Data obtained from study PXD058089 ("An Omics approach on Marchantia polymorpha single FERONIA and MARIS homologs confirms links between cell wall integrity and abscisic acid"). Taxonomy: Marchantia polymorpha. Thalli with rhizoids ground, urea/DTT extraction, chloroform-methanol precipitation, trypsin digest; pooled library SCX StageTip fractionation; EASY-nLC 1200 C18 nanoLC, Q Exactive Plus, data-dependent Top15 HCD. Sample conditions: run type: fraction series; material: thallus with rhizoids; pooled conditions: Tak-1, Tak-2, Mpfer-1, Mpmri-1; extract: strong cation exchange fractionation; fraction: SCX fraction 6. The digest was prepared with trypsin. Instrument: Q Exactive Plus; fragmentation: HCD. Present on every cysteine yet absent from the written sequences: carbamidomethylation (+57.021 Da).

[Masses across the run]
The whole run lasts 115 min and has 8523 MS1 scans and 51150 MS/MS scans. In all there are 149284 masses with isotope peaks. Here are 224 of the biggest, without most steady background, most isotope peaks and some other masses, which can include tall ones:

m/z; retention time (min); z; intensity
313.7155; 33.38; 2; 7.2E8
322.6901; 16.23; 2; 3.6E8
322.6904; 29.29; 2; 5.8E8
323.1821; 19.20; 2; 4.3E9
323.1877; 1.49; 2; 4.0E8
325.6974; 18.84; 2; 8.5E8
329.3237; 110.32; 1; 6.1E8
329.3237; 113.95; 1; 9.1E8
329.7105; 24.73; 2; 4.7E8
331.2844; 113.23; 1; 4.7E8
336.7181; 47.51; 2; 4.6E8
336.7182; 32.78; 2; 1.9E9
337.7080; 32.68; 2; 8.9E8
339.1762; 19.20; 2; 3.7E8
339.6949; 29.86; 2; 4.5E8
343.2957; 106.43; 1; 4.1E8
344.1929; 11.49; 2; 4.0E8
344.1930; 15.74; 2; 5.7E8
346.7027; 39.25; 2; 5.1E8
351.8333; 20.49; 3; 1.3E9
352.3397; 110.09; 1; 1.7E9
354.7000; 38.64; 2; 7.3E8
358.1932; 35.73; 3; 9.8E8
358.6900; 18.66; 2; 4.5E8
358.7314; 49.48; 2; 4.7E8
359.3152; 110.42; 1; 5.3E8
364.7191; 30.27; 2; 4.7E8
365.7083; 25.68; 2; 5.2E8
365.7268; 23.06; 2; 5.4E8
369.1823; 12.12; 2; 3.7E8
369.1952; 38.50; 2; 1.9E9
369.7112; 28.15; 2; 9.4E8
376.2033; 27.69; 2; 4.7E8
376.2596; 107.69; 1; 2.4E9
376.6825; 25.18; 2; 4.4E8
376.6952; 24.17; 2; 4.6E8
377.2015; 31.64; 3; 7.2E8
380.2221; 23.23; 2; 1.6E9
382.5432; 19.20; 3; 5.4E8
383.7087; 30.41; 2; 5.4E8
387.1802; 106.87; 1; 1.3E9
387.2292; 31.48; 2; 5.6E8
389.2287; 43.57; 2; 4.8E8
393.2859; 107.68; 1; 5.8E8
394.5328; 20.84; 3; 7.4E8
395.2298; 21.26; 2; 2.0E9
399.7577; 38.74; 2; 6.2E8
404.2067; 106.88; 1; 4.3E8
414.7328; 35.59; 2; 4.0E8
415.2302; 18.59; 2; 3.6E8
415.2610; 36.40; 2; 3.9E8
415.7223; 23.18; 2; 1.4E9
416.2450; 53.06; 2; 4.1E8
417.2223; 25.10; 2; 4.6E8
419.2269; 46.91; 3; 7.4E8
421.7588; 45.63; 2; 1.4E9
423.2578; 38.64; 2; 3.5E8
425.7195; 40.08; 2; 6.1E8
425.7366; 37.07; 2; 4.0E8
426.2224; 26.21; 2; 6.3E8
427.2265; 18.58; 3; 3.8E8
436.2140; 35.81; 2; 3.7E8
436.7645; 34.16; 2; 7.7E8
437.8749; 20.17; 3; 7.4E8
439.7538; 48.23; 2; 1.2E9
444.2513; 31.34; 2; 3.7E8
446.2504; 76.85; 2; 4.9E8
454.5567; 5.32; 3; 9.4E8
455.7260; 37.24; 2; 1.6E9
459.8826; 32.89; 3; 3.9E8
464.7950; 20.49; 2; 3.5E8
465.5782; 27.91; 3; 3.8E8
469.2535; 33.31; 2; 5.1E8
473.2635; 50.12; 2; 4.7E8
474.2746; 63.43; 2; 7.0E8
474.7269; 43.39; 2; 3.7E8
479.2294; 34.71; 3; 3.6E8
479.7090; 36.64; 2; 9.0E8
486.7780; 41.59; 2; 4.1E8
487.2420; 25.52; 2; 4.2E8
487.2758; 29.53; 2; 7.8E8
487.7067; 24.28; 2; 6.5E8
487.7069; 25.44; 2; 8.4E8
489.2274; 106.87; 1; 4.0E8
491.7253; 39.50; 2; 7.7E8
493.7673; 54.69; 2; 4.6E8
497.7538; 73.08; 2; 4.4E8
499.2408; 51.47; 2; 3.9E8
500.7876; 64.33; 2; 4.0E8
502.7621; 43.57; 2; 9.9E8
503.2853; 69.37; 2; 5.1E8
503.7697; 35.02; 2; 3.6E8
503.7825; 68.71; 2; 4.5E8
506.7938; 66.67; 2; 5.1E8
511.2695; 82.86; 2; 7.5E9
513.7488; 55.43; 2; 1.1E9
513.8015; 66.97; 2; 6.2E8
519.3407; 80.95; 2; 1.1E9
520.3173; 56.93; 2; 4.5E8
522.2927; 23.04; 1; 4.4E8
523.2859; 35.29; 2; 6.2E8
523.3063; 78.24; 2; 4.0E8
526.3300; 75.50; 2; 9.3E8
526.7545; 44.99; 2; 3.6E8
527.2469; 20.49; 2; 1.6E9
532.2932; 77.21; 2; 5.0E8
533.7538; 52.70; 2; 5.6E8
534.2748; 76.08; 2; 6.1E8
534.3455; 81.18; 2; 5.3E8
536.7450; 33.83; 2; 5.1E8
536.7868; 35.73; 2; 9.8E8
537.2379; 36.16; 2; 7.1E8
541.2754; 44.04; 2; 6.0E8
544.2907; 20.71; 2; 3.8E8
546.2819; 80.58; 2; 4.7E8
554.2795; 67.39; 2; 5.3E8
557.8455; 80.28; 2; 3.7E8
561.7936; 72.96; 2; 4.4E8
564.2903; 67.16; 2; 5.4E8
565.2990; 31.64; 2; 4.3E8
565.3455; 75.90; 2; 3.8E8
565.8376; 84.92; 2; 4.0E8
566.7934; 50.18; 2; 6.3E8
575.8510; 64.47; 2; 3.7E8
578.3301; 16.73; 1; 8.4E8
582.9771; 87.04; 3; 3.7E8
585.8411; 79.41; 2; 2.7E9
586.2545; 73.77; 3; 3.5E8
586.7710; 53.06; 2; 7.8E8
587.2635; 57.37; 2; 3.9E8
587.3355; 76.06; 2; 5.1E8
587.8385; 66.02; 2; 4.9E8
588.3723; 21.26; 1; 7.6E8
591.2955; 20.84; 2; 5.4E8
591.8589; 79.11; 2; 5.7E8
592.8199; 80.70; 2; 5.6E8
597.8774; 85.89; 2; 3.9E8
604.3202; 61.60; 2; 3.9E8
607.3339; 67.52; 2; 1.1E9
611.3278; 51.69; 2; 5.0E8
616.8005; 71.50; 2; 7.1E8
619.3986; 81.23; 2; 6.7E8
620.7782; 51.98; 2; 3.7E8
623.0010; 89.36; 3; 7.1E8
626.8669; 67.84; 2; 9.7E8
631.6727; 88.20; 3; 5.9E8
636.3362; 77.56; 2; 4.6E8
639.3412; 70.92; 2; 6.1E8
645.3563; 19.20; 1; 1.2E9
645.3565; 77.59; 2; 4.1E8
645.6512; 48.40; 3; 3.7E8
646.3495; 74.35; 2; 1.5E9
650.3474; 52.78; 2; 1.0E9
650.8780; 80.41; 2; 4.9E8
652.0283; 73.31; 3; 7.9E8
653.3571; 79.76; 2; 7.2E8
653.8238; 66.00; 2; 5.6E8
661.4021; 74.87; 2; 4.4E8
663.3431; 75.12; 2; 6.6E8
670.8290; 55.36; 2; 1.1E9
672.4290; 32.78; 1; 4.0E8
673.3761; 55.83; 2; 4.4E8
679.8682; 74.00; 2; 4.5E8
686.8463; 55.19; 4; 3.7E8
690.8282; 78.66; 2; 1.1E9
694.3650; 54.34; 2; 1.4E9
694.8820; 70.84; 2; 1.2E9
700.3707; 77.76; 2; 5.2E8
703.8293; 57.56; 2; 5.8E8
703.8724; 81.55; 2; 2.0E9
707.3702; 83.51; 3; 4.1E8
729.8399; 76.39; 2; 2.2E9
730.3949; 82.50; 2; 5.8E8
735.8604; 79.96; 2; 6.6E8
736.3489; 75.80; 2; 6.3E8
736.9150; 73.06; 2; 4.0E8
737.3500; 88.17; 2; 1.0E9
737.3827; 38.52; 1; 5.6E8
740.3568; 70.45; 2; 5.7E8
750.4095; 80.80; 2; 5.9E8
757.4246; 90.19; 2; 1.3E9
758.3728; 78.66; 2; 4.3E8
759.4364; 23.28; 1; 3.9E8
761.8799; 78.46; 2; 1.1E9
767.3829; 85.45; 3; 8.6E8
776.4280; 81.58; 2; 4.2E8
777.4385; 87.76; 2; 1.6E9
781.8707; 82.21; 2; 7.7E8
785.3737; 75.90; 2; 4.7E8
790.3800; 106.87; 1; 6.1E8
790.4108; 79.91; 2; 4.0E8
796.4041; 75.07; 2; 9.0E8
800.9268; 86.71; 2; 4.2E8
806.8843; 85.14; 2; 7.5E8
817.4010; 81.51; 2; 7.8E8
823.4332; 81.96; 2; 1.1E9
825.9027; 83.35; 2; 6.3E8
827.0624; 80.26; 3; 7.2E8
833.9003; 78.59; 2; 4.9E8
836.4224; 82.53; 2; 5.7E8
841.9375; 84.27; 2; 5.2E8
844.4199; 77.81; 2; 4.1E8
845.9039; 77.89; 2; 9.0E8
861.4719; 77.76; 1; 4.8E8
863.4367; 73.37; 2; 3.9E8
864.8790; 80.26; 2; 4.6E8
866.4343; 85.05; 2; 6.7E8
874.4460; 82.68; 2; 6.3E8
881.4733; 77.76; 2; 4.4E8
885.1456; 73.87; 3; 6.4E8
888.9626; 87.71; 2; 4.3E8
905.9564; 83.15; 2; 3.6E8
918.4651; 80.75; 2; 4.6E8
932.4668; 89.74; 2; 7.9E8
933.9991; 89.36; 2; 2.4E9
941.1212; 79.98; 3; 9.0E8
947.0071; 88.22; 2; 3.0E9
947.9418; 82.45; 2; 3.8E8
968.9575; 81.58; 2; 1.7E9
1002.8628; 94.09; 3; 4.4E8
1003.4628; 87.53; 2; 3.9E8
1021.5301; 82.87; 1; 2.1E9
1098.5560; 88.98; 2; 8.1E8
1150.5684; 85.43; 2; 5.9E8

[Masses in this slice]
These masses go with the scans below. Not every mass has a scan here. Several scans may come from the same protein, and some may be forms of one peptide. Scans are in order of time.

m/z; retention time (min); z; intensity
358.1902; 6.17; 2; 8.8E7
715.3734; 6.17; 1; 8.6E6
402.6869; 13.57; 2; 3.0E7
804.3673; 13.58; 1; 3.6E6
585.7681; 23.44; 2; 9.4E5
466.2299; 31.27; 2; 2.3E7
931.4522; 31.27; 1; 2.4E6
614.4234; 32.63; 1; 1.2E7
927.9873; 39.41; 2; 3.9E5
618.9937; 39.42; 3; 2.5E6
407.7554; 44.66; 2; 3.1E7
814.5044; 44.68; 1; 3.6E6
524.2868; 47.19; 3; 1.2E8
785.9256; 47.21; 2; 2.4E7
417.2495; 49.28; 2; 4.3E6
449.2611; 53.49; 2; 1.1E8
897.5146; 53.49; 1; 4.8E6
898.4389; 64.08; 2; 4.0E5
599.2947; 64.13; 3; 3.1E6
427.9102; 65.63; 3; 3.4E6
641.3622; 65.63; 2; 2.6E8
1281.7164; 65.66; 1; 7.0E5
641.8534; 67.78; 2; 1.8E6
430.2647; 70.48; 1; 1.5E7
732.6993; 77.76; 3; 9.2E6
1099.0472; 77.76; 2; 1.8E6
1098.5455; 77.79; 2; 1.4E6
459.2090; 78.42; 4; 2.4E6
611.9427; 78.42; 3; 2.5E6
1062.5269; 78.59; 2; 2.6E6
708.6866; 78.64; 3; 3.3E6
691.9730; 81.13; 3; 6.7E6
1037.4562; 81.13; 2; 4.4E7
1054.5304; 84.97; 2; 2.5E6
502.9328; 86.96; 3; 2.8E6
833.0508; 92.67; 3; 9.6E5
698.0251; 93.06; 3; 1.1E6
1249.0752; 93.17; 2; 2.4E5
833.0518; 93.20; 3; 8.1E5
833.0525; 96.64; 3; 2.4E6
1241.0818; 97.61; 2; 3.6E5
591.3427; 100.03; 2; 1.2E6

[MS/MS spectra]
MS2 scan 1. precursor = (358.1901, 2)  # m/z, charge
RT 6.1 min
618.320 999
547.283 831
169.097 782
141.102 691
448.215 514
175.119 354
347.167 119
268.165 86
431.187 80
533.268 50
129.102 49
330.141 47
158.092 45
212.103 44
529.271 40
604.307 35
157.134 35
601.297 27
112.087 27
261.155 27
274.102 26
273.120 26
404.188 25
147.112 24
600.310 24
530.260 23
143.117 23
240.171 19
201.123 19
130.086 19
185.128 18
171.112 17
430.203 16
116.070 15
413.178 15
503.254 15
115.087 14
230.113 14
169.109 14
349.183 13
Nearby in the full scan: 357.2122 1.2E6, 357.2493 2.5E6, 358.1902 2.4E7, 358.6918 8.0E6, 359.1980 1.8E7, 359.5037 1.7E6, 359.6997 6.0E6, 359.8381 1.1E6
Ranking:
- PAVTGDR: secure
Source protein: V-type proton ATPase catalytic subunit A (AXG93_3506s1250, A0A176VMB8)
Peak identities: {"175.119": "y1 +R", "347.167": "y3 +GD", "448.215": "y4 +T", "547.283": "y5 +V", "618.320": "y6 +A", "169.097": "b2 +PA", "268.165": "b3 +V", "158.092": "y1-NH3", "273.120": "y2-NH3", "330.141": "y3-NH3", "430.203": "y4-H2O", "431.187": "y4-NH3", "529.271": "y5-H2O", "530.260": "y5-NH3", "600.310": "y6-H2O", "601.297": "y6-NH3", "141.102": "a2", "240.171": "a3", "349.183": "prec-H2O^2", "143.117": "internal AV-CO", "171.112": "internal AV", "201.123": "internal VT", "274.102": "internal TGD", "112.087": "imm. R-NH3"}

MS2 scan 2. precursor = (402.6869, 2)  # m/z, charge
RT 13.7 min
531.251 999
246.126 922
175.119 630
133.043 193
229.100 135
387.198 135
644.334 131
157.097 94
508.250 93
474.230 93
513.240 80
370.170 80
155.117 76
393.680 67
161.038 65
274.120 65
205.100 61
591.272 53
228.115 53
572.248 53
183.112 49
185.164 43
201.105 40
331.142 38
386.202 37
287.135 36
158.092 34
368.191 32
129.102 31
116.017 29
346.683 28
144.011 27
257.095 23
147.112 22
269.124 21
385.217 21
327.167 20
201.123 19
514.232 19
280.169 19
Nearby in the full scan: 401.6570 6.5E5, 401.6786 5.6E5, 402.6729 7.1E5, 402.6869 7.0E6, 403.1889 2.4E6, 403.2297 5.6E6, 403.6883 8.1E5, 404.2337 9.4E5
Ranking:
- CLGSPDR: secure
Source protein: V-type proton ATPase catalytic subunit A (AXG93_3506s1250, A0A176VMB8)
Peak identities: {"175.119": "y1 +R", "387.198": "y3 +PD", "474.230": "y4 +S", "531.251": "y5 +G", "644.334": "y6 +L", "274.120": "b2 +CL", "331.142": "b3 +G", "158.092": "y1-NH3", "370.170": "y3-NH3", "513.240": "y5-H2O", "133.043": "a1", "246.126": "a2", "393.680": "prec-H2O^2"}

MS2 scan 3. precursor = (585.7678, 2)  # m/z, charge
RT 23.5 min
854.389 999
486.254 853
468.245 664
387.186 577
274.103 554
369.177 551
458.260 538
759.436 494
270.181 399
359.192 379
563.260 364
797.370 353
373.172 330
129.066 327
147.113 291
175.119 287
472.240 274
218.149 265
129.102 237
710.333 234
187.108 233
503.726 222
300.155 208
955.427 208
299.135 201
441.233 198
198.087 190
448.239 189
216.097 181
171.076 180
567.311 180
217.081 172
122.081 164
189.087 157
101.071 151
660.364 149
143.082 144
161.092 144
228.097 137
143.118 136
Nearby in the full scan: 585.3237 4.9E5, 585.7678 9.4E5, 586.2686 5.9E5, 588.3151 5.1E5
Ranking:
- AGSTGSFDTEAK: secure
Source protein: CASP-like protein (AXG93_3786s1070, A0A176VZH5)
Peak identities: {"147.113": "y1 +K", "218.149": "y2 +A", "448.239": "y4 +TE", "563.260": "y5 +D", "710.333": "y6 +F", "797.370": "y7 +S", "854.389": "y8 +G", "955.427": "y9 +T", "129.066": "b2 +AG", "216.097": "b3 +S", "129.102": "y1-H2O", "198.087": "b3-H2O", "299.135": "b4-H2O", "101.071": "a2"}

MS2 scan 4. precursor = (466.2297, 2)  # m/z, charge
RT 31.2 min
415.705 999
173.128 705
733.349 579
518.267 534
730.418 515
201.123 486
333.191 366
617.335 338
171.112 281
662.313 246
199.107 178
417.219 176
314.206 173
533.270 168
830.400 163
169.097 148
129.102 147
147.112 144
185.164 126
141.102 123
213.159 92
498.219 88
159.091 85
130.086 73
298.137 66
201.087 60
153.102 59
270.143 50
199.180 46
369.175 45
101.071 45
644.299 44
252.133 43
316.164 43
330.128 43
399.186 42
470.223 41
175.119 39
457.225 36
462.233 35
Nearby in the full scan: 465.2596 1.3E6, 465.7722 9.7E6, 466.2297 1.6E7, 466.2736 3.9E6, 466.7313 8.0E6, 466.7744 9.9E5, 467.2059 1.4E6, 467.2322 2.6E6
Ranking:
- TPAEAEWK: secure
Source protein: Rhodanese domain-containing protein (AXG93_2817s1230, A0A176W2N4)
Peak identities: {"147.112": "y1 +K", "333.191": "y2 +W", "462.233": "y3 +E", "533.270": "y4 +A", "662.313": "y5 +E", "733.349": "y6 +A", "830.400": "y7 +P", "415.705": "y7^2", "199.107": "b2 +TP", "270.143": "b3 +A", "399.186": "b4 +E", "470.223": "b5 +A", "129.102": "y1-H2O", "130.086": "y1-NH3", "316.164": "y2-NH3", "644.299": "y5-H2O", "252.133": "b3-H2O", "171.112": "a2", "457.225": "prec-H2O^2", "141.102": "internal PA-CO", "169.097": "internal PA", "201.087": "internal AE", "298.137": "internal PAE", "330.128": "internal EAE", "369.175": "internal PAEA", "498.219": "internal PAEAE", "159.091": "imm. W"}
Likely interfering peptide: TVLVTGAGGR, charge 2, m/z 465.77; its peaks: y1 175.119, b2 201.123, b3 314.206, y5 417.219, y6 518.267, y7 617.335, y8 730.418

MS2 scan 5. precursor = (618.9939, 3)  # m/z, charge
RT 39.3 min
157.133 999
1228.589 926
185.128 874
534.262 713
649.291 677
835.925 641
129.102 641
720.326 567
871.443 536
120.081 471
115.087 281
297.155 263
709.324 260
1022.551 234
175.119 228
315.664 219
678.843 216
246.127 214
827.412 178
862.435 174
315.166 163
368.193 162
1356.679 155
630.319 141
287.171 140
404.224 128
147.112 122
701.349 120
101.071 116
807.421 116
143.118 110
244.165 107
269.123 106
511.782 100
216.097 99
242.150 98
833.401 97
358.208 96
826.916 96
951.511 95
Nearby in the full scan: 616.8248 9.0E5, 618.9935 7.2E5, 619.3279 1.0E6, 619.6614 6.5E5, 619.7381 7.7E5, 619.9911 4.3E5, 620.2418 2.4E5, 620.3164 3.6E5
Ranking:
- IAGGTVKPSPNLADGSQSR: secure
Source protein: Rhodanese domain-containing protein (AXG93_2817s1230, A0A176W2N4)
Peak identities: {"175.119": "y1 +R", "534.262": "y5", "649.291": "y6 +D", "720.326": "y7 +A", "1228.589": "y12", "1356.679": "y13 +K", "678.843": "y13^2", "807.421": "y16^2 +GTV", "835.925": "y17^2 +G", "871.443": "y18^2 +A", "185.128": "b2 +IA", "242.150": "b3 +G", "511.782": "b11^2", "826.916": "y17-H2O^2", "827.412": "y17-NH3^2", "862.435": "y18-H2O^2", "157.133": "a2", "216.097": "internal SQ", "315.166": "internal GGTV", "101.071": "imm. Q"}

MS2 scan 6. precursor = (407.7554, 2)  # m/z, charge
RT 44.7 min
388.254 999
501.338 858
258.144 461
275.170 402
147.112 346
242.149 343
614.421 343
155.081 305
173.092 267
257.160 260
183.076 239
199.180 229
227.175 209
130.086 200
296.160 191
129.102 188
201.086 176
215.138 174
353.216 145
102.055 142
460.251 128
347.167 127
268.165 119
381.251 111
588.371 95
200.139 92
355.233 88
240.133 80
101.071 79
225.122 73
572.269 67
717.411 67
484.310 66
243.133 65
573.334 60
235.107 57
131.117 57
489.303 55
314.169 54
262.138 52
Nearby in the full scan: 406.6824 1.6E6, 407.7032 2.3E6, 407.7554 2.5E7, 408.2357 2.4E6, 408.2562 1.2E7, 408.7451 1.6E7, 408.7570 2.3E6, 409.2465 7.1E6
Ranking:
- EALLLQK: secure
Source protein: Rhodanese domain-containing protein (AXG93_2817s1230, A0A176W2N4)
Peak identities: {"147.112": "y1 +K", "275.170": "y2 +Q", "388.254": "y3 +L", "501.338": "y4 +L", "614.421": "y5 +L", "201.086": "b2 +EA", "314.169": "b3 +L", "129.102": "y1-H2O", "130.086": "y1-NH3", "257.160": "y2-H2O", "258.144": "y2-NH3", "484.310": "y4-NH3", "183.076": "b2-H2O", "296.160": "b3-H2O", "102.055": "a1", "173.092": "a2", "199.180": "internal LL-CO", "227.175": "internal LL", "242.149": "internal LQ", "355.233": "internal LLQ", "101.071": "imm. Q"}

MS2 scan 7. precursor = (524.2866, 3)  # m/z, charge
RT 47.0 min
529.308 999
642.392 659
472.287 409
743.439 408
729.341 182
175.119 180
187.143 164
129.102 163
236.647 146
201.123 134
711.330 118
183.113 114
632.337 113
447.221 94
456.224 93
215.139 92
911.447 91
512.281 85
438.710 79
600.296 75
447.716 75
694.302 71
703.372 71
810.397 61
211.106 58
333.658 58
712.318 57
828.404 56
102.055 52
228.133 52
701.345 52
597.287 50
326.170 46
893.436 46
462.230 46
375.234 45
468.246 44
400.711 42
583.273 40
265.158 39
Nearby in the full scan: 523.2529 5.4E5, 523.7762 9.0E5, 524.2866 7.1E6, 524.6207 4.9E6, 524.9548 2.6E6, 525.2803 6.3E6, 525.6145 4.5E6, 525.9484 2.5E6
Ranking:
- EVKEENVTLGPTVR: secure
Source protein: 40S ribosomal protein S14 (AXG93_3310s1150, A0A176W3G3)
Peak identities: {"175.119": "y1 +R", "375.234": "y3 +TV", "472.287": "y4 +P", "236.647": "y4^2", "529.308": "y5 +G", "265.158": "y5^2", "642.392": "y6 +L", "743.439": "y7 +T", "729.341": "b6", "828.404": "b7 +V", "228.133": "y4-NH3^2", "512.281": "y5-NH3", "211.106": "b2-H2O", "468.246": "b4-H2O", "597.287": "b5-H2O", "711.330": "b6-H2O", "712.318": "b6-NH3", "810.397": "b7-H2O", "911.447": "b8-H2O", "456.224": "b8-H2O^2", "102.055": "a1", "201.123": "a2", "701.345": "a6", "187.143": "internal TL-CO", "215.139": "internal TL"}

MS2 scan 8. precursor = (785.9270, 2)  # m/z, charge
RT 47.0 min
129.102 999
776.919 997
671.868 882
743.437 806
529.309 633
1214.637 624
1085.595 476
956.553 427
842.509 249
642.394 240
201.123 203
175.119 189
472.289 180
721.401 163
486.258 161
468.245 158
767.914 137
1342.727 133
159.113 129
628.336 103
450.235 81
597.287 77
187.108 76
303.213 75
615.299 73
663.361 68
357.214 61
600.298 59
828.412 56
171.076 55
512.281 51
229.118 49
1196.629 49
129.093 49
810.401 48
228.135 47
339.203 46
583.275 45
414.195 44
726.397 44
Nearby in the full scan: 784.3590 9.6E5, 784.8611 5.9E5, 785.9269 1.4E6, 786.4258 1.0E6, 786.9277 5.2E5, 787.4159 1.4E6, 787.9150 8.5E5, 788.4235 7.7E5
The same neutral mass as scan 7, at another charge and at about the same time. Recurring here: scan 7's b7, y1, y4, y5, y6 and y7.
Ranking:
- EVKEENVTLGPTVR: secure
Source protein: 40S ribosomal protein S14 (AXG93_3310s1150, A0A176W3G3)
Peak identities: {"175.119": "y1 +R", "472.289": "y4 +PTV", "529.309": "y5 +G", "642.394": "y6 +L", "743.437": "y7 +T", "842.509": "y8 +V", "956.553": "y9 +N", "1085.595": "y10 +E", "1214.637": "y11 +E", "1342.727": "y12 +K", "671.868": "y12^2", "721.401": "y13^2 +V", "229.118": "b2 +EV", "357.214": "b3 +K", "486.258": "b4 +E", "615.299": "b5 +E", "828.412": "b7 +NV", "512.281": "y5-NH3", "663.361": "y12-NH3^2", "339.203": "b3-H2O", "468.245": "b4-H2O", "597.287": "b5-H2O", "810.401": "b7-H2O", "201.123": "a2", "776.919": "prec-H2O^2"}

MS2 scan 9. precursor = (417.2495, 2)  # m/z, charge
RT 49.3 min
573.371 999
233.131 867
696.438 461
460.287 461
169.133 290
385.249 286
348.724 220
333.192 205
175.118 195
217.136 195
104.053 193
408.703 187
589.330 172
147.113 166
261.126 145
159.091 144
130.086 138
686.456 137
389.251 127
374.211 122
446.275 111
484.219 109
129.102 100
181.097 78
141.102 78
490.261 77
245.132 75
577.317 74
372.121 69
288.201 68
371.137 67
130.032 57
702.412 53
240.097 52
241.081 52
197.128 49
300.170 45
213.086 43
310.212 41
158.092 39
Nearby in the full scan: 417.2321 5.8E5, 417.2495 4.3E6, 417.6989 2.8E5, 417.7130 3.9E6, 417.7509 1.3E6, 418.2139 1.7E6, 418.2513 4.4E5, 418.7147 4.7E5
Ranking:
- M[Oxidation]ILATLR: secure
Source protein: CASP-like protein (AXG93_3786s1070, A0A176VZH5)
Peak identities: {"175.118": "y1 +R", "288.201": "y2 +L", "389.251": "y3 +T", "460.287": "y4 +A", "573.371": "y5 +L", "686.456": "y6 +I", "261.126": "b2 +M[Oxidation]I", "374.211": "b3 +L", "158.092": "y1-NH3", "197.128": "b2-CH4SO", "310.212": "b3-CH4SO", "233.131": "a2", "385.249": "prec-CH4SO^2", "104.053": "imm. M"}

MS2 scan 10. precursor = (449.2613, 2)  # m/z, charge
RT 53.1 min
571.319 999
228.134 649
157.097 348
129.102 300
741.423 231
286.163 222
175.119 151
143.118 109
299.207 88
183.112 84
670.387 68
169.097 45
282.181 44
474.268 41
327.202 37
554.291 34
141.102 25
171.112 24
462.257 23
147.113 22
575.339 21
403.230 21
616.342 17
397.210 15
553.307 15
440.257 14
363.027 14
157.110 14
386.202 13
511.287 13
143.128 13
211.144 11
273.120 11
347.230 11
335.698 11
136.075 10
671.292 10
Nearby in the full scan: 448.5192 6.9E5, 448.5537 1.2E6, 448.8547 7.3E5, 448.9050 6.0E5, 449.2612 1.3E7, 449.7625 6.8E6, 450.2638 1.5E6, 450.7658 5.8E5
Ranking:
- GVAVPALDR: secure
Source protein: V-type proton ATPase catalytic subunit A (AXG93_3506s1250, A0A176VMB8)
Peak identities: {"175.119": "y1 +R", "403.230": "y3 +LD", "474.268": "y4 +A", "571.319": "y5 +P", "286.163": "y5^2", "670.387": "y6 +V", "335.698": "y6^2", "741.423": "y7 +A", "157.097": "b2 +GV", "228.134": "b3 +A", "327.202": "b4 +V", "157.110": "y1-H2O", "273.120": "y2-NH3", "386.202": "y3-NH3", "553.307": "y5-H2O", "554.291": "y5-NH3", "129.102": "a2", "299.207": "a4", "440.257": "prec-H2O^2", "141.102": "internal PA-CO", "143.118": "internal VA-CO", "169.097": "internal PA", "171.112": "internal VA", "282.181": "internal PAL", "397.210": "internal PALD"}

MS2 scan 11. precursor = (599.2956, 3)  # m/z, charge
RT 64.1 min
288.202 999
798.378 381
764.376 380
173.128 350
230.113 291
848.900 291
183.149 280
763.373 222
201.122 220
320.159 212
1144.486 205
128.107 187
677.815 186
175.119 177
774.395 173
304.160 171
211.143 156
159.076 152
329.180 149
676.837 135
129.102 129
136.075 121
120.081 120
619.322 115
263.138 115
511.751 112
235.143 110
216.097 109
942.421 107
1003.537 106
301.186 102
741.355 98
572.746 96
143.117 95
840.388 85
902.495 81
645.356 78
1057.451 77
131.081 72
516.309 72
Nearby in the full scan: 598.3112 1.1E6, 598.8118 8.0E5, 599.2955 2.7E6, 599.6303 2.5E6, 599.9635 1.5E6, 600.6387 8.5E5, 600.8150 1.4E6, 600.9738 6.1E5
Ranking:
- VTNEDSFTKEELDIR: secure
Source protein: BP28 C-terminal domain-containing protein (Mp_1g06160, A0AAF6AM24)
Peak identities: {"175.119": "y1 +R", "288.202": "y2 +I", "516.309": "y4 +LD", "645.356": "y5 +E", "774.395": "y6 +E", "902.495": "y7 +K", "1003.537": "y8 +T", "619.322": "y10^2 +SF", "676.837": "y11^2 +D", "741.355": "y12^2 +E", "798.378": "y13^2 +N", "848.900": "y14^2 +T", "201.122": "b2 +VT", "840.388": "y14-NH3^2", "173.128": "a2", "216.097": "internal TN", "120.081": "imm. F"}

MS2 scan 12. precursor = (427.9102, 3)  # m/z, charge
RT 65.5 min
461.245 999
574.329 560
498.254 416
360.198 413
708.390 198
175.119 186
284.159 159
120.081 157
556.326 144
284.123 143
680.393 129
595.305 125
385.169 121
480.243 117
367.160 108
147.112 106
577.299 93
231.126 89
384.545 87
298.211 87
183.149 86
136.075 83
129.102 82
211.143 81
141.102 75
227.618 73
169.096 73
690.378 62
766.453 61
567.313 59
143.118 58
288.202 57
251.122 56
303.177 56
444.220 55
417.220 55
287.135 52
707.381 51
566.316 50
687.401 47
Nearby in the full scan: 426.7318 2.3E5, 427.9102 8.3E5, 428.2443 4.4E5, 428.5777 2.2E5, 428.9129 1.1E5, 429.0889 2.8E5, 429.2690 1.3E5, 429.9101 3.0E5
Ranking:
- LPADTPLLTGQR: secure
Source protein: V-type proton ATPase catalytic subunit A (AXG93_3506s1250, A0A176VMB8)
Peak identities: {"175.119": "y1 +R", "303.177": "y2 +Q", "360.198": "y3 +G", "461.245": "y4 +T", "231.126": "y4^2", "574.329": "y5 +L", "211.143": "b2 +LP", "498.254": "b5 +ADT", "595.305": "b6 +P", "708.390": "b7 +L", "444.220": "y4-NH3", "766.453": "y7-H2O", "480.243": "b5-H2O", "577.299": "b6-H2O", "690.378": "b7-H2O", "183.149": "a2", "567.313": "a6", "680.393": "a7", "141.102": "internal PA-CO", "169.096": "internal PA", "284.123": "internal PAD", "287.135": "internal TGQ", "385.169": "internal PADT"}

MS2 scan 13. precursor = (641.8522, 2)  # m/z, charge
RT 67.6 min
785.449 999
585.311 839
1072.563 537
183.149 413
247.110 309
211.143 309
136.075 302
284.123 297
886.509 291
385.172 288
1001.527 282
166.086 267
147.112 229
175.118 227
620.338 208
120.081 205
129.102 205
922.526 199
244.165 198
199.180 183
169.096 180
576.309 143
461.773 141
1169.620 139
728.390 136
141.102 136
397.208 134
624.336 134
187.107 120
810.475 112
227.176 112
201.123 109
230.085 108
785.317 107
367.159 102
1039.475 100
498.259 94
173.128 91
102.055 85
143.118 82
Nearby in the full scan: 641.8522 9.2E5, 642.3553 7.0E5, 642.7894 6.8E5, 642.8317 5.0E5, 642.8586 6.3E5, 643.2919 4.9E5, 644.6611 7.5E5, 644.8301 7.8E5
Against scan 12, this peptide measures about 0.98 Da heavier. Shared peaks include that scan's b2, b5 and y1.
Ranking:
- LPADTPLLTGQ[Deamidated]R: probable
Source protein: V-type proton ATPase catalytic subunit A (AXG93_3506s1250, A0A176VMB8)
Peak identities: {"175.118": "y1 +R", "785.449": "y7", "886.509": "y8 +T", "1001.527": "y9 +D", "1072.563": "y10 +A", "1169.620": "y11 +P", "585.311": "y11^2", "211.143": "b2 +LP", "397.208": "b4 +AD", "498.259": "b5 +T", "922.526": "b9", "576.309": "y11-H2O^2", "183.149": "a2", "141.102": "internal PA-CO", "169.096": "internal PA", "199.180": "internal LL-CO", "227.176": "internal LL", "284.123": "internal PAD", "385.172": "internal PADT"}

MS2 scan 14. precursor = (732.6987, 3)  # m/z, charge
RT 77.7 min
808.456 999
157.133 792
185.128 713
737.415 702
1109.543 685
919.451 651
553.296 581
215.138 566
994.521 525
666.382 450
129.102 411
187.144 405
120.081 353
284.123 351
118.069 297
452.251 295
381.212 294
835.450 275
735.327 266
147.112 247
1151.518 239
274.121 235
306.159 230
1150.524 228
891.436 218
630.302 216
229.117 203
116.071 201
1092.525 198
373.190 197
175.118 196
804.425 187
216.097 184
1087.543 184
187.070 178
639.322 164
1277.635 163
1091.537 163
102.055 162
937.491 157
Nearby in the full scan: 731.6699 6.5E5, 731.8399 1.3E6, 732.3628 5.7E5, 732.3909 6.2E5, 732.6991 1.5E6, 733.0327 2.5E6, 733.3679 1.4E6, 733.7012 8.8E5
Ranking:
- LASQKFEDPADGEAALTASFK: secure
Source protein: V-type proton ATPase catalytic subunit A (AXG93_3506s1250, A0A176VMB8)
Peak identities: {"147.112": "y1 +K", "381.212": "y3 +SF", "452.251": "y4 +A", "553.296": "y5 +T", "666.382": "y6 +L", "737.415": "y7 +A", "808.456": "y8 +A", "937.491": "y9 +E", "994.521": "y10 +G", "1109.543": "y11 +D", "1277.635": "y13 +PA", "639.322": "y13^2", "185.128": "b2 +LA", "804.425": "b7", "919.451": "b8 +D", "1087.543": "b10 +PA", "630.302": "b12^2 +DG", "129.102": "y1-H2O", "1091.537": "y11-H2O", "1092.525": "y11-NH3", "157.133": "a2", "187.070": "internal AD", "187.144": "internal LT-CO", "215.138": "internal LT", "216.097": "internal SQ", "284.123": "internal DPA", "102.055": "imm. E", "120.081": "imm. F"}

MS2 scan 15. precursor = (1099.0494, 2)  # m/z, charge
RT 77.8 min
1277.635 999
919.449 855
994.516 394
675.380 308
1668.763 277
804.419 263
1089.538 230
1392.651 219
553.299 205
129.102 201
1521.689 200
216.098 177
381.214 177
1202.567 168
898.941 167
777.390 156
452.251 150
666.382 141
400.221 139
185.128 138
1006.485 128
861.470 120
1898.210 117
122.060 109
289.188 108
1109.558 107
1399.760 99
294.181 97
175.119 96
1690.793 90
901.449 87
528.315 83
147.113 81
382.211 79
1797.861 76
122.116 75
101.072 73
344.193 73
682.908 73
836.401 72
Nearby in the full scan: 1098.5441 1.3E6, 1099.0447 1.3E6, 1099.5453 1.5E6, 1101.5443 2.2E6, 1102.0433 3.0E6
Ranking:
- LASQKFEDPADGEAALTASFK as its M+1 isotope: secure
Source protein: V-type proton ATPase catalytic subunit A (AXG93_3506s1250, A0A176VMB8)
Peak identities: {"147.113": "y1 +K", "294.181": "y2 +F", "381.214": "y3 +S", "452.251": "y4 +A", "553.299": "y5 +T", "666.382": "y6 +L", "994.516": "y10", "1109.558": "y11 +D", "1277.635": "y13 +PA", "1392.651": "y14 +D", "1521.689": "y15 +E", "1668.763": "y16 +F", "898.941": "y17^2 +K", "1006.485": "y19^2 +SQ", "185.128": "b2 +LA", "400.221": "b4 +SQ", "528.315": "b5 +K", "675.380": "b6 +F", "804.419": "b7 +E", "919.449": "b8 +D", "1202.567": "b11 +PAD", "129.102": "y1-H2O", "382.211": "b4-H2O", "901.449": "b8-H2O", "1797.861": "b18-H2O", "1089.538": "prec-H2O^2", "216.098": "internal SQ", "344.193": "internal SQK", "101.072": "imm. Q"}

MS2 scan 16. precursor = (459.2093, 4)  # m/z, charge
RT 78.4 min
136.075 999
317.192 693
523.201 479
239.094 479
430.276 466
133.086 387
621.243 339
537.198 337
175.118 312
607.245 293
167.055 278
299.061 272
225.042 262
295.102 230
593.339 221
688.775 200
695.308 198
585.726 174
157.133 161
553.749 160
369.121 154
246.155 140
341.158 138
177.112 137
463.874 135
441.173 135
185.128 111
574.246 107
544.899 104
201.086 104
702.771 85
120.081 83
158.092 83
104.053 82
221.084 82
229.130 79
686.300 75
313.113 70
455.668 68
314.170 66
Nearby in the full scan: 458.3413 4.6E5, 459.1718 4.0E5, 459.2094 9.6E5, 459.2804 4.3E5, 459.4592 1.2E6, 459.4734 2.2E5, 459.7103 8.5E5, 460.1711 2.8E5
Ranking:
- LAEMPADSGYPAYLAAR with a calcium ion in place of two protons (+37.947 Da); the site is not settled: probable
Source protein: V-type proton ATPase catalytic subunit A (AXG93_3506s1250, A0A176VMB8)
Peak identities: {"175.118": "y1 +R", "246.155": "y2 +A", "317.192": "y3 +A", "430.276": "y4 +L", "593.339": "y5 +Y", "695.308": "y13^2", "185.128": "b2 +LA", "314.170": "b3 +E", "158.092": "y1-NH3", "229.130": "y2-NH3", "686.300": "y13-H2O^2", "157.133": "a2", "201.086": "internal AE", "104.053": "imm. M", "136.075": "imm. Y"}

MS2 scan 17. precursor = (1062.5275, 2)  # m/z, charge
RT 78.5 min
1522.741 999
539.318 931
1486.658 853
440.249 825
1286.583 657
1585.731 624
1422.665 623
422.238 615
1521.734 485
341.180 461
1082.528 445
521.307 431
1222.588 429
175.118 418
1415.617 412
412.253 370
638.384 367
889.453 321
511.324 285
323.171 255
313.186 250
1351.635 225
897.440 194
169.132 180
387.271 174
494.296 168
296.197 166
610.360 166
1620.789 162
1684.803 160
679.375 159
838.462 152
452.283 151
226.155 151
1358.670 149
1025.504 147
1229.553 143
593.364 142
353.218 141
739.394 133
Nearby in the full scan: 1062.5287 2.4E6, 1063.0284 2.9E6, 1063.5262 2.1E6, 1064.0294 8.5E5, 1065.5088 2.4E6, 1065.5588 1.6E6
Ranking:
- VSGPVVVAEGM[Oxidation]GGAAM[Oxidation]YELVR: secure
Source protein: V-type proton ATPase catalytic subunit A (AXG93_3506s1250, A0A176VMB8)
Peak identities: {"175.118": "y1 +R", "387.271": "y3 +LV", "679.375": "y5 +YE", "897.440": "y7 +AM[Oxidation]", "1025.504": "y9 +GA", "1082.528": "y10 +G", "1229.553": "y11 +M[Oxidation]", "1286.583": "y12 +G", "1415.617": "y13 +E", "1486.658": "y14 +A", "1585.731": "y15 +V", "1684.803": "y16 +V", "341.180": "b4", "440.249": "b5 +V", "539.318": "b6 +V", "638.384": "b7 +V", "838.462": "b9 +AE", "1222.588": "y12-CH4SO", "1422.665": "y14-CH4SO", "1521.734": "y15-CH4SO", "1620.789": "y16-CH4SO", "323.171": "b4-H2O", "422.238": "b5-H2O", "521.307": "b6-H2O", "313.186": "a4", "412.253": "a5", "511.324": "a6", "296.197": "internal PVV", "353.218": "internal GPVV"}

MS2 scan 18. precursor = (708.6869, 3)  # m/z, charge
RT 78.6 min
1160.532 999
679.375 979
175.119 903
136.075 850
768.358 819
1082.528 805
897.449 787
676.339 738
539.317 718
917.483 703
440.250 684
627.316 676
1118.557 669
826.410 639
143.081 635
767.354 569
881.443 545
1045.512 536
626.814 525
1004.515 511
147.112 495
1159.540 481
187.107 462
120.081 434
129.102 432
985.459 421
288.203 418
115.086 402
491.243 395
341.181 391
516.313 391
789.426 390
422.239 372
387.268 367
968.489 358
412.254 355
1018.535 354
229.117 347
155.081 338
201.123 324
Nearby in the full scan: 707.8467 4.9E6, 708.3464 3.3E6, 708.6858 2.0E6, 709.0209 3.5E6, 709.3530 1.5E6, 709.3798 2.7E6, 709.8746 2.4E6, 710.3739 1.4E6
The same neutral mass as scan 17, at another charge and at about the same time. The peaks in common include that scan's b4, b5, b6, y1, y3, y5, y7 and y10.
Ranking:
- VSGPVVVAEGM[Oxidation]GGAAM[Oxidation]YELVR: secure
Source protein: V-type proton ATPase catalytic subunit A (AXG93_3506s1250, A0A176VMB8)
Peak identities: {"175.119": "y1 +R", "387.268": "y3 +LV", "516.313": "y4 +E", "679.375": "y5 +Y", "826.410": "y6 +M[Oxidation]", "897.449": "y7 +A", "968.489": "y8 +A", "1082.528": "y10 +GG", "187.107": "b2 +VS", "341.181": "b4 +GP", "440.250": "b5 +V", "539.317": "b6 +V", "1018.535": "y10-CH4SO", "422.239": "b5-H2O", "412.254": "a5", "136.075": "imm. Y"}

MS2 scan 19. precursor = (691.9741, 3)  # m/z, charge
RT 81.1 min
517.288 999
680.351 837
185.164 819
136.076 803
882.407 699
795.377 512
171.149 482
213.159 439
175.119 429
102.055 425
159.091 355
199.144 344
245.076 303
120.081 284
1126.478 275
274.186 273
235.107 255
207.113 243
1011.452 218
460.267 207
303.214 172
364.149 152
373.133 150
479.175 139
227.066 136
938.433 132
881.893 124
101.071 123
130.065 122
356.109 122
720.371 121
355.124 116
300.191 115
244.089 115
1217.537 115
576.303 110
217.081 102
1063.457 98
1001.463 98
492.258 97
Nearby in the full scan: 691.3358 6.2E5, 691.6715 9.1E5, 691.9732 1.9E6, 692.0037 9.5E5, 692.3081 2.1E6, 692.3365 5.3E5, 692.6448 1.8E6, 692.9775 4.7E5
Ranking:
- IVSFEDQEDESDYGWVR: secure
Source protein: V-type proton ATPase catalytic subunit A (AXG93_3506s1250, A0A176VMB8)
Peak identities: {"175.119": "y1 +R", "274.186": "y2 +V", "460.267": "y3 +W", "517.288": "y4 +G", "680.351": "y5 +Y", "795.377": "y6 +D", "882.407": "y7 +S", "1011.452": "y8 +E", "1126.478": "y9 +D", "213.159": "b2 +IV", "300.191": "b3 +S", "576.303": "b5 +FE", "1063.457": "b9", "185.164": "a2", "207.113": "internal SF-CO", "217.081": "internal ES", "227.066": "internal ED-H2O", "235.107": "internal SF", "245.076": "internal ED", "355.124": "internal EDQ-H2O", "364.149": "internal SFE", "373.133": "internal EDQ", "479.175": "internal SFED", "101.071": "imm. Q", "102.055": "imm. E", "120.081": "imm. F", "136.076": "imm. Y", "159.091": "imm. W"}

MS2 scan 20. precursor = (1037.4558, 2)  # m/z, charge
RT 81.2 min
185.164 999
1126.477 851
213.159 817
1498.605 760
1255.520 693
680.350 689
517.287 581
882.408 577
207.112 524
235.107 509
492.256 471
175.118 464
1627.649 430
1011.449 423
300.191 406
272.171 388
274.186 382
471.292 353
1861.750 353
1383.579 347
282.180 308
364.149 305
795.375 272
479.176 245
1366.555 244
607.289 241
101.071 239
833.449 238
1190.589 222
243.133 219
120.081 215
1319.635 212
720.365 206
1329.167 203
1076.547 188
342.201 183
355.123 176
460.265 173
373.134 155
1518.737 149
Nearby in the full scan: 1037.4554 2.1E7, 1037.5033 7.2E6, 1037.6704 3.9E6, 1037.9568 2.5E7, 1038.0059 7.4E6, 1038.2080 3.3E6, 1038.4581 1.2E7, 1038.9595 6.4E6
The same neutral mass as scan 19, in a different charge state and at about the same time. Recurring here: that scan's y2, y3, y4, y5, y6, y7, y8 and y9.
Ranking:
- IVSFEDQEDESDYGWVR: secure
Source protein: V-type proton ATPase catalytic subunit A (AXG93_3506s1250, A0A176VMB8)
Peak identities: {"175.118": "y1 +R", "274.186": "y2 +V", "460.265": "y3 +W", "517.287": "y4 +G", "680.350": "y5 +Y", "795.375": "y6 +D", "882.408": "y7 +S", "1011.449": "y8 +E", "1126.477": "y9 +D", "1255.520": "y10 +E", "1383.579": "y11 +Q", "1498.605": "y12 +D", "1627.649": "y13 +E", "1861.750": "y15 +SF", "213.159": "b2 +IV", "300.191": "b3 +S", "1366.555": "y11-NH3", "282.180": "b3-H2O", "185.164": "a2", "207.112": "internal SF-CO", "235.107": "internal SF", "355.123": "internal EDQ-H2O", "364.149": "internal SFE", "373.134": "internal EDQ", "479.176": "internal SFED", "101.071": "imm. Q", "120.081": "imm. F"}
Likely interfering peptide: LAQQDAQENGWLLDGYPR, charge 2, m/z 1037.50; its peaks: y2 272.171, y4 492.256, y6 720.365, y7 833.449, y9 1076.547, y10 1190.589, y11 1319.635, y13 1518.737

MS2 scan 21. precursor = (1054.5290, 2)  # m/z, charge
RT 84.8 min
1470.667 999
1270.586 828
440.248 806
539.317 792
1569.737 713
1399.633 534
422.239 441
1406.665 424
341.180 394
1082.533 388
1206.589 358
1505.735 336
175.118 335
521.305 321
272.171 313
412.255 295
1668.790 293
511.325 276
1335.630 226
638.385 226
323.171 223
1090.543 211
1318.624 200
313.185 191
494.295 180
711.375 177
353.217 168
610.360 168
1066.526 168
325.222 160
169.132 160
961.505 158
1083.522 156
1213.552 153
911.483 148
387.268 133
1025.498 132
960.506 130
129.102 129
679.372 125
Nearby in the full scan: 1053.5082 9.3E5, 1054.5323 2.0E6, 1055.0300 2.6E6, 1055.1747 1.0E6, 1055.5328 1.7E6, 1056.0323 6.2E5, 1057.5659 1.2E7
Relative to scan 18, this peptide measures about 16.00 Da lighter. Shared peaks include scan 18's b4, b5, b6, y1, y3, y5 and y10.
Ranking:
- VSGPVVVAEGMGGAAM[Oxidation]YELVR: secure
Source protein: V-type proton ATPase catalytic subunit A (AXG93_3506s1250, A0A176VMB8)
Peak identities: {"175.118": "y1 +R", "387.268": "y3 +LV", "679.372": "y5 +YE", "1025.498": "y9", "1082.533": "y10 +G", "1213.552": "y11 +M", "1270.586": "y12 +G", "1399.633": "y13 +E", "1470.667": "y14 +A", "1569.737": "y15 +V", "1668.790": "y16 +V", "341.180": "b4", "440.248": "b5 +V", "539.317": "b6 +V", "638.385": "b7 +V", "961.505": "y9-CH4SO", "1206.589": "y12-CH4SO", "1335.630": "y13-CH4SO", "1406.665": "y14-CH4SO", "1505.735": "y15-CH4SO", "323.171": "b4-H2O", "422.239": "b5-H2O", "521.305": "b6-H2O", "313.185": "a4", "412.255": "a5", "511.325": "a6", "353.217": "internal GPVV"}

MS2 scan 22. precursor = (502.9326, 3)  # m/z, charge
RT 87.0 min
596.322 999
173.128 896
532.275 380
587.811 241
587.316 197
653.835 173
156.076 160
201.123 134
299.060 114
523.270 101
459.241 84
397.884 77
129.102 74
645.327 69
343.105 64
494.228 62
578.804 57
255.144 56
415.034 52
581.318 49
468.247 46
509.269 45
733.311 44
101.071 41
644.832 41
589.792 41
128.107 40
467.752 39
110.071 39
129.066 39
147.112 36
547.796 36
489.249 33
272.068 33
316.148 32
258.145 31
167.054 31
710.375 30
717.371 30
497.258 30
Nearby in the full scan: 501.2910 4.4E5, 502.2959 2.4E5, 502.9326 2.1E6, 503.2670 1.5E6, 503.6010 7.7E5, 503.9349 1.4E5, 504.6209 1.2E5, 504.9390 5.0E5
Ranking: unidentified

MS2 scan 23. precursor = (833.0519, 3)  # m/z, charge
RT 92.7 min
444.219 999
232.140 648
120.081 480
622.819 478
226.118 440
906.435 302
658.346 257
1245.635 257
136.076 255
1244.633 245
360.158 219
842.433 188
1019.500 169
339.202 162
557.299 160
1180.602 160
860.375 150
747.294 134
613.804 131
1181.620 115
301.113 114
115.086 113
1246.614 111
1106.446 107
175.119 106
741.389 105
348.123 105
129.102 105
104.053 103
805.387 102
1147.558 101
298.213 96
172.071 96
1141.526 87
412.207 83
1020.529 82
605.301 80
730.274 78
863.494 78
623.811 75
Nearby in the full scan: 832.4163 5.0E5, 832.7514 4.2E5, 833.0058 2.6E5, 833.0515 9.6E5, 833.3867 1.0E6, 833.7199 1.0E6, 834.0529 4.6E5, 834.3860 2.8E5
Ranking:
- GNEM[Oxidation]AEVLMDFPQLTM[Oxidation]TLPDGR: secure
Source protein: V-type proton ATPase catalytic subunit A (AXG93_3506s1250, A0A176VMB8)
Peak identities: {"175.119": "y1 +R", "232.140": "y2 +G", "444.219": "y4 +PD", "557.299": "y5 +L", "658.346": "y6 +T", "805.387": "y7 +M[Oxidation]", "906.435": "y8 +T", "1019.500": "y9 +L", "1147.558": "y10 +Q", "1244.633": "y11 +P", "622.819": "y11^2", "172.071": "b2 +GN", "301.113": "b3 +E", "747.294": "b7", "860.375": "b8 +L", "1106.446": "b10 +MD", "741.389": "y7-CH4SO", "842.433": "y8-CH4SO", "613.804": "y11-H2O^2", "730.274": "b7-NH3", "226.118": "internal PQ", "339.202": "internal PQL", "348.123": "internal EM[Oxidation]A", "360.158": "internal LMD", "104.053": "imm. M", "120.081": "imm. F", "1245.635": "y11+i"}

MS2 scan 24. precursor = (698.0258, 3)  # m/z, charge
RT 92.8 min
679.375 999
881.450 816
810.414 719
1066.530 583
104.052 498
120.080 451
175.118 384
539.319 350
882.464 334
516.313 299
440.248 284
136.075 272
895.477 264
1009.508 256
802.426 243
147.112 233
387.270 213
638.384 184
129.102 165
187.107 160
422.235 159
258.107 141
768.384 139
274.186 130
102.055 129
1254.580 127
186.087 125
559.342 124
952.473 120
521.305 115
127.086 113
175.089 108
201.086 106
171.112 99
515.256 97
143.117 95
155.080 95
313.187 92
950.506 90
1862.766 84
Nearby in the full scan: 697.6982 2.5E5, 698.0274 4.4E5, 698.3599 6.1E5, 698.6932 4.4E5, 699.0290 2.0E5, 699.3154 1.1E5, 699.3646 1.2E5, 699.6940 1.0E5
Against scan 21, the neutral mass is about 15.99 Da lighter. The peaks in common include that scan's b5, b6, b7, y1, y3 and y5. Moved by the same mass: that scan's y9 to 1009.508, y10 to 1066.530, y12 to 1254.580.
Ranking:
- VSGPVVVAEGMGGAAMYELVR: secure
Source protein: V-type proton ATPase catalytic subunit A (AXG93_3506s1250, A0A176VMB8)
Peak identities: {"175.118": "y1 +R", "274.186": "y2 +V", "387.270": "y3 +L", "516.313": "y4 +E", "679.375": "y5 +Y", "810.414": "y6 +M", "881.450": "y7 +A", "1009.508": "y9 +GA", "1066.530": "y10 +G", "1254.580": "y12 +GM", "187.107": "b2 +VS", "440.248": "b5 +GPV", "539.319": "b6 +V", "638.384": "b7 +V", "895.477": "b10 +AEG", "422.235": "b5-H2O", "521.305": "b6-H2O", "127.086": "internal GP-CO", "143.117": "internal VA-CO", "155.080": "internal GP", "171.112": "internal VA", "186.087": "internal GGA", "201.086": "internal AE", "258.107": "internal AEG", "102.055": "imm. E", "104.052": "imm. M", "136.075": "imm. Y"}

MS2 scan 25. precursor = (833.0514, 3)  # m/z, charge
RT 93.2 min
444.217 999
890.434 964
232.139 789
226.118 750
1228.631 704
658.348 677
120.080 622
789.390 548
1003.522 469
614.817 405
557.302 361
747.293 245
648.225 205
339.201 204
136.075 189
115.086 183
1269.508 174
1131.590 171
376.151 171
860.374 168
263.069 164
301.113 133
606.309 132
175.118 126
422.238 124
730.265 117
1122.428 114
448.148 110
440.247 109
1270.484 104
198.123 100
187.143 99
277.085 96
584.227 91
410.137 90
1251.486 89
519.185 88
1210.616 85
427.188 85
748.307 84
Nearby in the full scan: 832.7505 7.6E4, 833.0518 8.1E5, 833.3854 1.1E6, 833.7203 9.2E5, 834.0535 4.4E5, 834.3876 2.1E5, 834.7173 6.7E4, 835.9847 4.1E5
Same precursor as scan 23. A modification may sit on another residue here, which would move the fragments between the two sites. Recurring here: scan 23's b3, b7, b8, y1, y2, y4, y5 and y6.
Ranking:
- GNEM[Oxidation]AEVLM[Oxidation]DFPQLTMTLPDGR: secure
Source protein: V-type proton ATPase catalytic subunit A (AXG93_3506s1250, A0A176VMB8)
Peak identities: {"175.118": "y1 +R", "232.139": "y2 +G", "444.217": "y4 +PD", "557.302": "y5 +L", "658.348": "y6 +T", "789.390": "y7 +M", "890.434": "y8 +T", "1003.522": "y9 +L", "1131.590": "y10 +Q", "1228.631": "y11 +P", "614.817": "y11^2", "301.113": "b3 +GNE", "448.148": "b4 +M[Oxidation]", "519.185": "b5 +A", "648.225": "b6 +E", "747.293": "b7 +V", "860.374": "b8 +L", "1122.428": "b10 +M[Oxidation]D", "1269.508": "b11 +F", "427.188": "y4-NH3", "1210.616": "y11-H2O", "606.309": "y11-NH3^2", "584.227": "b6-CH4SO", "730.265": "b7-NH3", "1251.486": "b11-H2O", "198.123": "internal PQ-CO", "226.118": "internal PQ", "263.069": "internal M[Oxidation]D", "277.085": "internal EM[Oxidation]", "339.201": "internal PQL", "376.151": "internal LM[Oxidation]D", "410.137": "internal M[Oxidation]DF", "440.247": "internal PQLT", "120.080": "imm. F"}

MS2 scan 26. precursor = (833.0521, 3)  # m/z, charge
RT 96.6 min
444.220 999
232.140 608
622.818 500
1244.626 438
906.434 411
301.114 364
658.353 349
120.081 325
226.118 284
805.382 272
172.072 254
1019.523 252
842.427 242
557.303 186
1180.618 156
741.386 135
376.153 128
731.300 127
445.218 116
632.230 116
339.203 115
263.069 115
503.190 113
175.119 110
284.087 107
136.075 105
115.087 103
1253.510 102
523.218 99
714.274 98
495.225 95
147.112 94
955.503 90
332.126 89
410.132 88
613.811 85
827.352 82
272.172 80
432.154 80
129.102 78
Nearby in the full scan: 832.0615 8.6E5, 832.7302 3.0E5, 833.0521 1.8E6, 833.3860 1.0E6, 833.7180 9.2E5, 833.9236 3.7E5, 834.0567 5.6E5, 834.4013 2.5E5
The same precursor as scan 23, but 4 min later. A modification may sit on another residue here, which would move the fragments between the two sites. Recurring here: that scan's y4, y5, y6, y7, y8, y9, y11 and y11^2.
Ranking:
- GNEMAEVLM[Oxidation]DFPQLTM[Oxidation]TLPDGR: secure
Source protein: V-type proton ATPase catalytic subunit A (AXG93_3506s1250, A0A176VMB8)
Peak identities: {"175.119": "y1 +R", "232.140": "y2 +G", "444.220": "y4 +PD", "557.303": "y5 +L", "658.353": "y6 +T", "805.382": "y7 +M[Oxidation]", "906.434": "y8 +T", "1019.523": "y9 +L", "1244.626": "y11 +PQ", "622.818": "y11^2", "172.072": "b2 +GN", "301.114": "b3 +E", "432.154": "b4 +M", "503.190": "b5 +A", "632.230": "b6 +E", "731.300": "b7 +V", "1253.510": "b11", "741.386": "y7-CH4SO", "613.811": "y11-H2O^2", "284.087": "b3-NH3", "714.274": "b7-NH3", "827.352": "b8-NH3", "226.118": "internal PQ", "263.069": "internal M[Oxidation]D", "332.126": "internal EMA", "339.203": "internal PQL", "376.153": "internal LM[Oxidation]D", "523.218": "internal LM[Oxidation]DF", "120.081": "imm. F"}

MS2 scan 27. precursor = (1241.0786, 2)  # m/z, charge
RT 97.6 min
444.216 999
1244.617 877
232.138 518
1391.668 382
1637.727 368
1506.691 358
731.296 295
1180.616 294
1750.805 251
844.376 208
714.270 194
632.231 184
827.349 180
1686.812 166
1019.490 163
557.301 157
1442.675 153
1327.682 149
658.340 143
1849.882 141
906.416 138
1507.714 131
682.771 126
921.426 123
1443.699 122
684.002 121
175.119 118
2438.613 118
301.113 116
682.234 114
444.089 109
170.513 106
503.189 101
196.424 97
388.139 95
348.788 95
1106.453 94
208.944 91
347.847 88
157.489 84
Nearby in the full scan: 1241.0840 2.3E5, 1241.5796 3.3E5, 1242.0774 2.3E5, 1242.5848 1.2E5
Against scan 25, the neutral mass is about 15.99 Da lighter. Recurring here: scan 25's b3, y1, y2, y4, y5 and y6. Moved by the same mass: scan 25's b5 to 503.189, b6 to 632.231, b7 to 731.296, b8 to 844.376.
Ranking:
- GNEMAEVLMDFPQLTM[Oxidation]TLPDGR: secure
Source protein: V-type proton ATPase catalytic subunit A (AXG93_3506s1250, A0A176VMB8)
Peak identities: {"175.119": "y1 +R", "232.138": "y2 +G", "444.216": "y4 +PD", "557.301": "y5 +L", "658.340": "y6 +T", "906.416": "y8 +TM[Oxidation]", "1019.490": "y9 +L", "1244.617": "y11 +PQ", "1391.668": "y12 +F", "1506.691": "y13 +D", "1637.727": "y14 +M", "1750.805": "y15 +L", "1849.882": "y16 +V", "301.113": "b3 +GNE", "503.189": "b5 +MA", "632.231": "b6 +E", "731.296": "b7 +V", "844.376": "b8 +L", "1180.616": "y11-CH4SO", "1327.682": "y12-CH4SO", "714.270": "b7-NH3", "827.349": "b8-NH3"}

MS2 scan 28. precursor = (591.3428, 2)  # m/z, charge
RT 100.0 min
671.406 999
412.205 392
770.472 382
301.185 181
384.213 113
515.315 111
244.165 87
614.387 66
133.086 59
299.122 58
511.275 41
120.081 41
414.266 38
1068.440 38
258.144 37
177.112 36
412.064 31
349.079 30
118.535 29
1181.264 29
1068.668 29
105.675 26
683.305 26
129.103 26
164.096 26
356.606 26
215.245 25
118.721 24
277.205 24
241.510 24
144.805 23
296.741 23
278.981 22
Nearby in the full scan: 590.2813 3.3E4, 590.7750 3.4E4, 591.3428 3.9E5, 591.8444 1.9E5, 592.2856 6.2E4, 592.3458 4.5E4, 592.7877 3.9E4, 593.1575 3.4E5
Ranking: unidentified

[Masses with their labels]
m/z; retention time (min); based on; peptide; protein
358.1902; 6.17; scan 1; PAVTGDR; V-type proton ATPase catalytic subunit A (A0A176VMB8)
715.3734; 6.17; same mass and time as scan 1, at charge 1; PAVTGDR; V-type proton ATPase catalytic subunit A (A0A176VMB8)
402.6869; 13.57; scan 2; CLGSPDR; V-type proton ATPase catalytic subunit A (A0A176VMB8)
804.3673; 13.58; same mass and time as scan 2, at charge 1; CLGSPDR; V-type proton ATPase catalytic subunit A (A0A176VMB8)
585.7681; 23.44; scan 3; AGSTGSFDTEAK; CASP-like protein (A0A176VZH5)
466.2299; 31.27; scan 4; TPAEAEWK; Rhodanese domain-containing protein (A0A176W2N4)
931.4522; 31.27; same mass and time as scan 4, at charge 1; TPAEAEWK; Rhodanese domain-containing protein (A0A176W2N4)
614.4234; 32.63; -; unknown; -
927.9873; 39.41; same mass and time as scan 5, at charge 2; IAGGTVKPSPNLADGSQSR; Rhodanese domain-containing protein (A0A176W2N4)
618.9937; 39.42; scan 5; IAGGTVKPSPNLADGSQSR; Rhodanese domain-containing protein (A0A176W2N4)
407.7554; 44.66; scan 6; EALLLQK; Rhodanese domain-containing protein (A0A176W2N4)
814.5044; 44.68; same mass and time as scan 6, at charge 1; EALLLQK; Rhodanese domain-containing protein (A0A176W2N4)
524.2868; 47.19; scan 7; EVKEENVTLGPTVR; 40S ribosomal protein S14 (A0A176W3G3)
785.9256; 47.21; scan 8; EVKEENVTLGPTVR; 40S ribosomal protein S14 (A0A176W3G3)
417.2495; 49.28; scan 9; M[Oxidation]ILATLR; CASP-like protein (A0A176VZH5)
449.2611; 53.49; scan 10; GVAVPALDR; V-type proton ATPase catalytic subunit A (A0A176VMB8)
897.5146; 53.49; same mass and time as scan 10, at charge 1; GVAVPALDR; V-type proton ATPase catalytic subunit A (A0A176VMB8)
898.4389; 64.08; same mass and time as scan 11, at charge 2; VTNEDSFTKEELDIR; BP28 C-terminal domain-containing protein (A0AAF6AM24)
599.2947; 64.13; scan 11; VTNEDSFTKEELDIR; BP28 C-terminal domain-containing protein (A0AAF6AM24)
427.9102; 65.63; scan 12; LPADTPLLTGQR; V-type proton ATPase catalytic subunit A (A0A176VMB8)
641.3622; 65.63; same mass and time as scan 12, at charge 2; LPADTPLLTGQR; V-type proton ATPase catalytic subunit A (A0A176VMB8)
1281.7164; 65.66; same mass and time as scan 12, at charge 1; LPADTPLLTGQR; V-type proton ATPase catalytic subunit A (A0A176VMB8)
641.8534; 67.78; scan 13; LPADTPLLTGQ[Deamidated]R; V-type proton ATPase catalytic subunit A (A0A176VMB8)
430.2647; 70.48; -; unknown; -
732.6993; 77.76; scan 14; LASQKFEDPADGEAALTASFK; V-type proton ATPase catalytic subunit A (A0A176VMB8)
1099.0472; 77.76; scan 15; LASQKFEDPADGEAALTASFK as its M+1 isotope; V-type proton ATPase catalytic subunit A (A0A176VMB8)
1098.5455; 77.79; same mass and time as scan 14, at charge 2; LASQKFEDPADGEAALTASFK; V-type proton ATPase catalytic subunit A (A0A176VMB8)
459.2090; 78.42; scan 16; LAEMPADSGYPAYLAAR and a calcium ion in place of two protons (+37.947 Da), position not fixed by the fragments; V-type proton ATPase catalytic subunit A (A0A176VMB8)
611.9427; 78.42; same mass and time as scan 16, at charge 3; LAEMPADSGYPAYLAAR plus a calcium ion in place of two protons (+37.947 Da), site not determined; V-type proton ATPase catalytic subunit A (A0A176VMB8)
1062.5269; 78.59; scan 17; VSGPVVVAEGM[Oxidation]GGAAM[Oxidation]YELVR; V-type proton ATPase catalytic subunit A (A0A176VMB8)
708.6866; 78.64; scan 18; VSGPVVVAEGM[Oxidation]GGAAM[Oxidation]YELVR; V-type proton ATPase catalytic subunit A (A0A176VMB8)
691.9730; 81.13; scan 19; IVSFEDQEDESDYGWVR; V-type proton ATPase catalytic subunit A (A0A176VMB8)
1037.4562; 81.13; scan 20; IVSFEDQEDESDYGWVR; V-type proton ATPase catalytic subunit A (A0A176VMB8)
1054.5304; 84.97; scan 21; VSGPVVVAEGMGGAAM[Oxidation]YELVR; V-type proton ATPase catalytic subunit A (A0A176VMB8)
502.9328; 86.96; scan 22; unknown; -
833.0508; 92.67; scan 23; GNEM[Oxidation]AEVLMDFPQLTM[Oxidation]TLPDGR; V-type proton ATPase catalytic subunit A (A0A176VMB8)
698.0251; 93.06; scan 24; VSGPVVVAEGMGGAAMYELVR; V-type proton ATPase catalytic subunit A (A0A176VMB8)
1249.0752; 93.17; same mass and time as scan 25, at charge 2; GNEM[Oxidation]AEVLM[Oxidation]DFPQLTMTLPDGR; V-type proton ATPase catalytic subunit A (A0A176VMB8)
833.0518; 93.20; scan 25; GNEM[Oxidation]AEVLM[Oxidation]DFPQLTMTLPDGR; V-type proton ATPase catalytic subunit A (A0A176VMB8)
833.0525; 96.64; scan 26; GNEMAEVLM[Oxidation]DFPQLTM[Oxidation]TLPDGR; V-type proton ATPase catalytic subunit A (A0A176VMB8)
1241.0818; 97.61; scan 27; GNEMAEVLMDFPQLTM[Oxidation]TLPDGR; V-type proton ATPase catalytic subunit A (A0A176VMB8)
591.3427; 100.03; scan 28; unknown; -

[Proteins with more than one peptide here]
- Scans 1, 2, 10, 12, 13, 14, 15, 16, 17, 18, 19, 20, 21, 23, 24, 25, 26 and 27: 9 peptides of V-type proton ATPase catalytic subunit A (AXG93_3506s1250, A0A176VMB8). These scans cover residues 2-25, 61-81, 158-166, 257-268, 317-338, 402-418, 431-437 and 619-639 of its 1372 residues.
- Scans 3 and 9: 2 peptides of CASP-like protein (AXG93_3786s1070, A0A176VZH5). These scans cover residues 195-206 and 220-226 of its 383 residues.
- Scans 4, 5 and 6: 3 peptides of Rhodanese domain-containing protein (AXG93_2817s1230, A0A176W2N4). These scans cover residues 80-87, 105-111 and 191-209 of its 248 residues.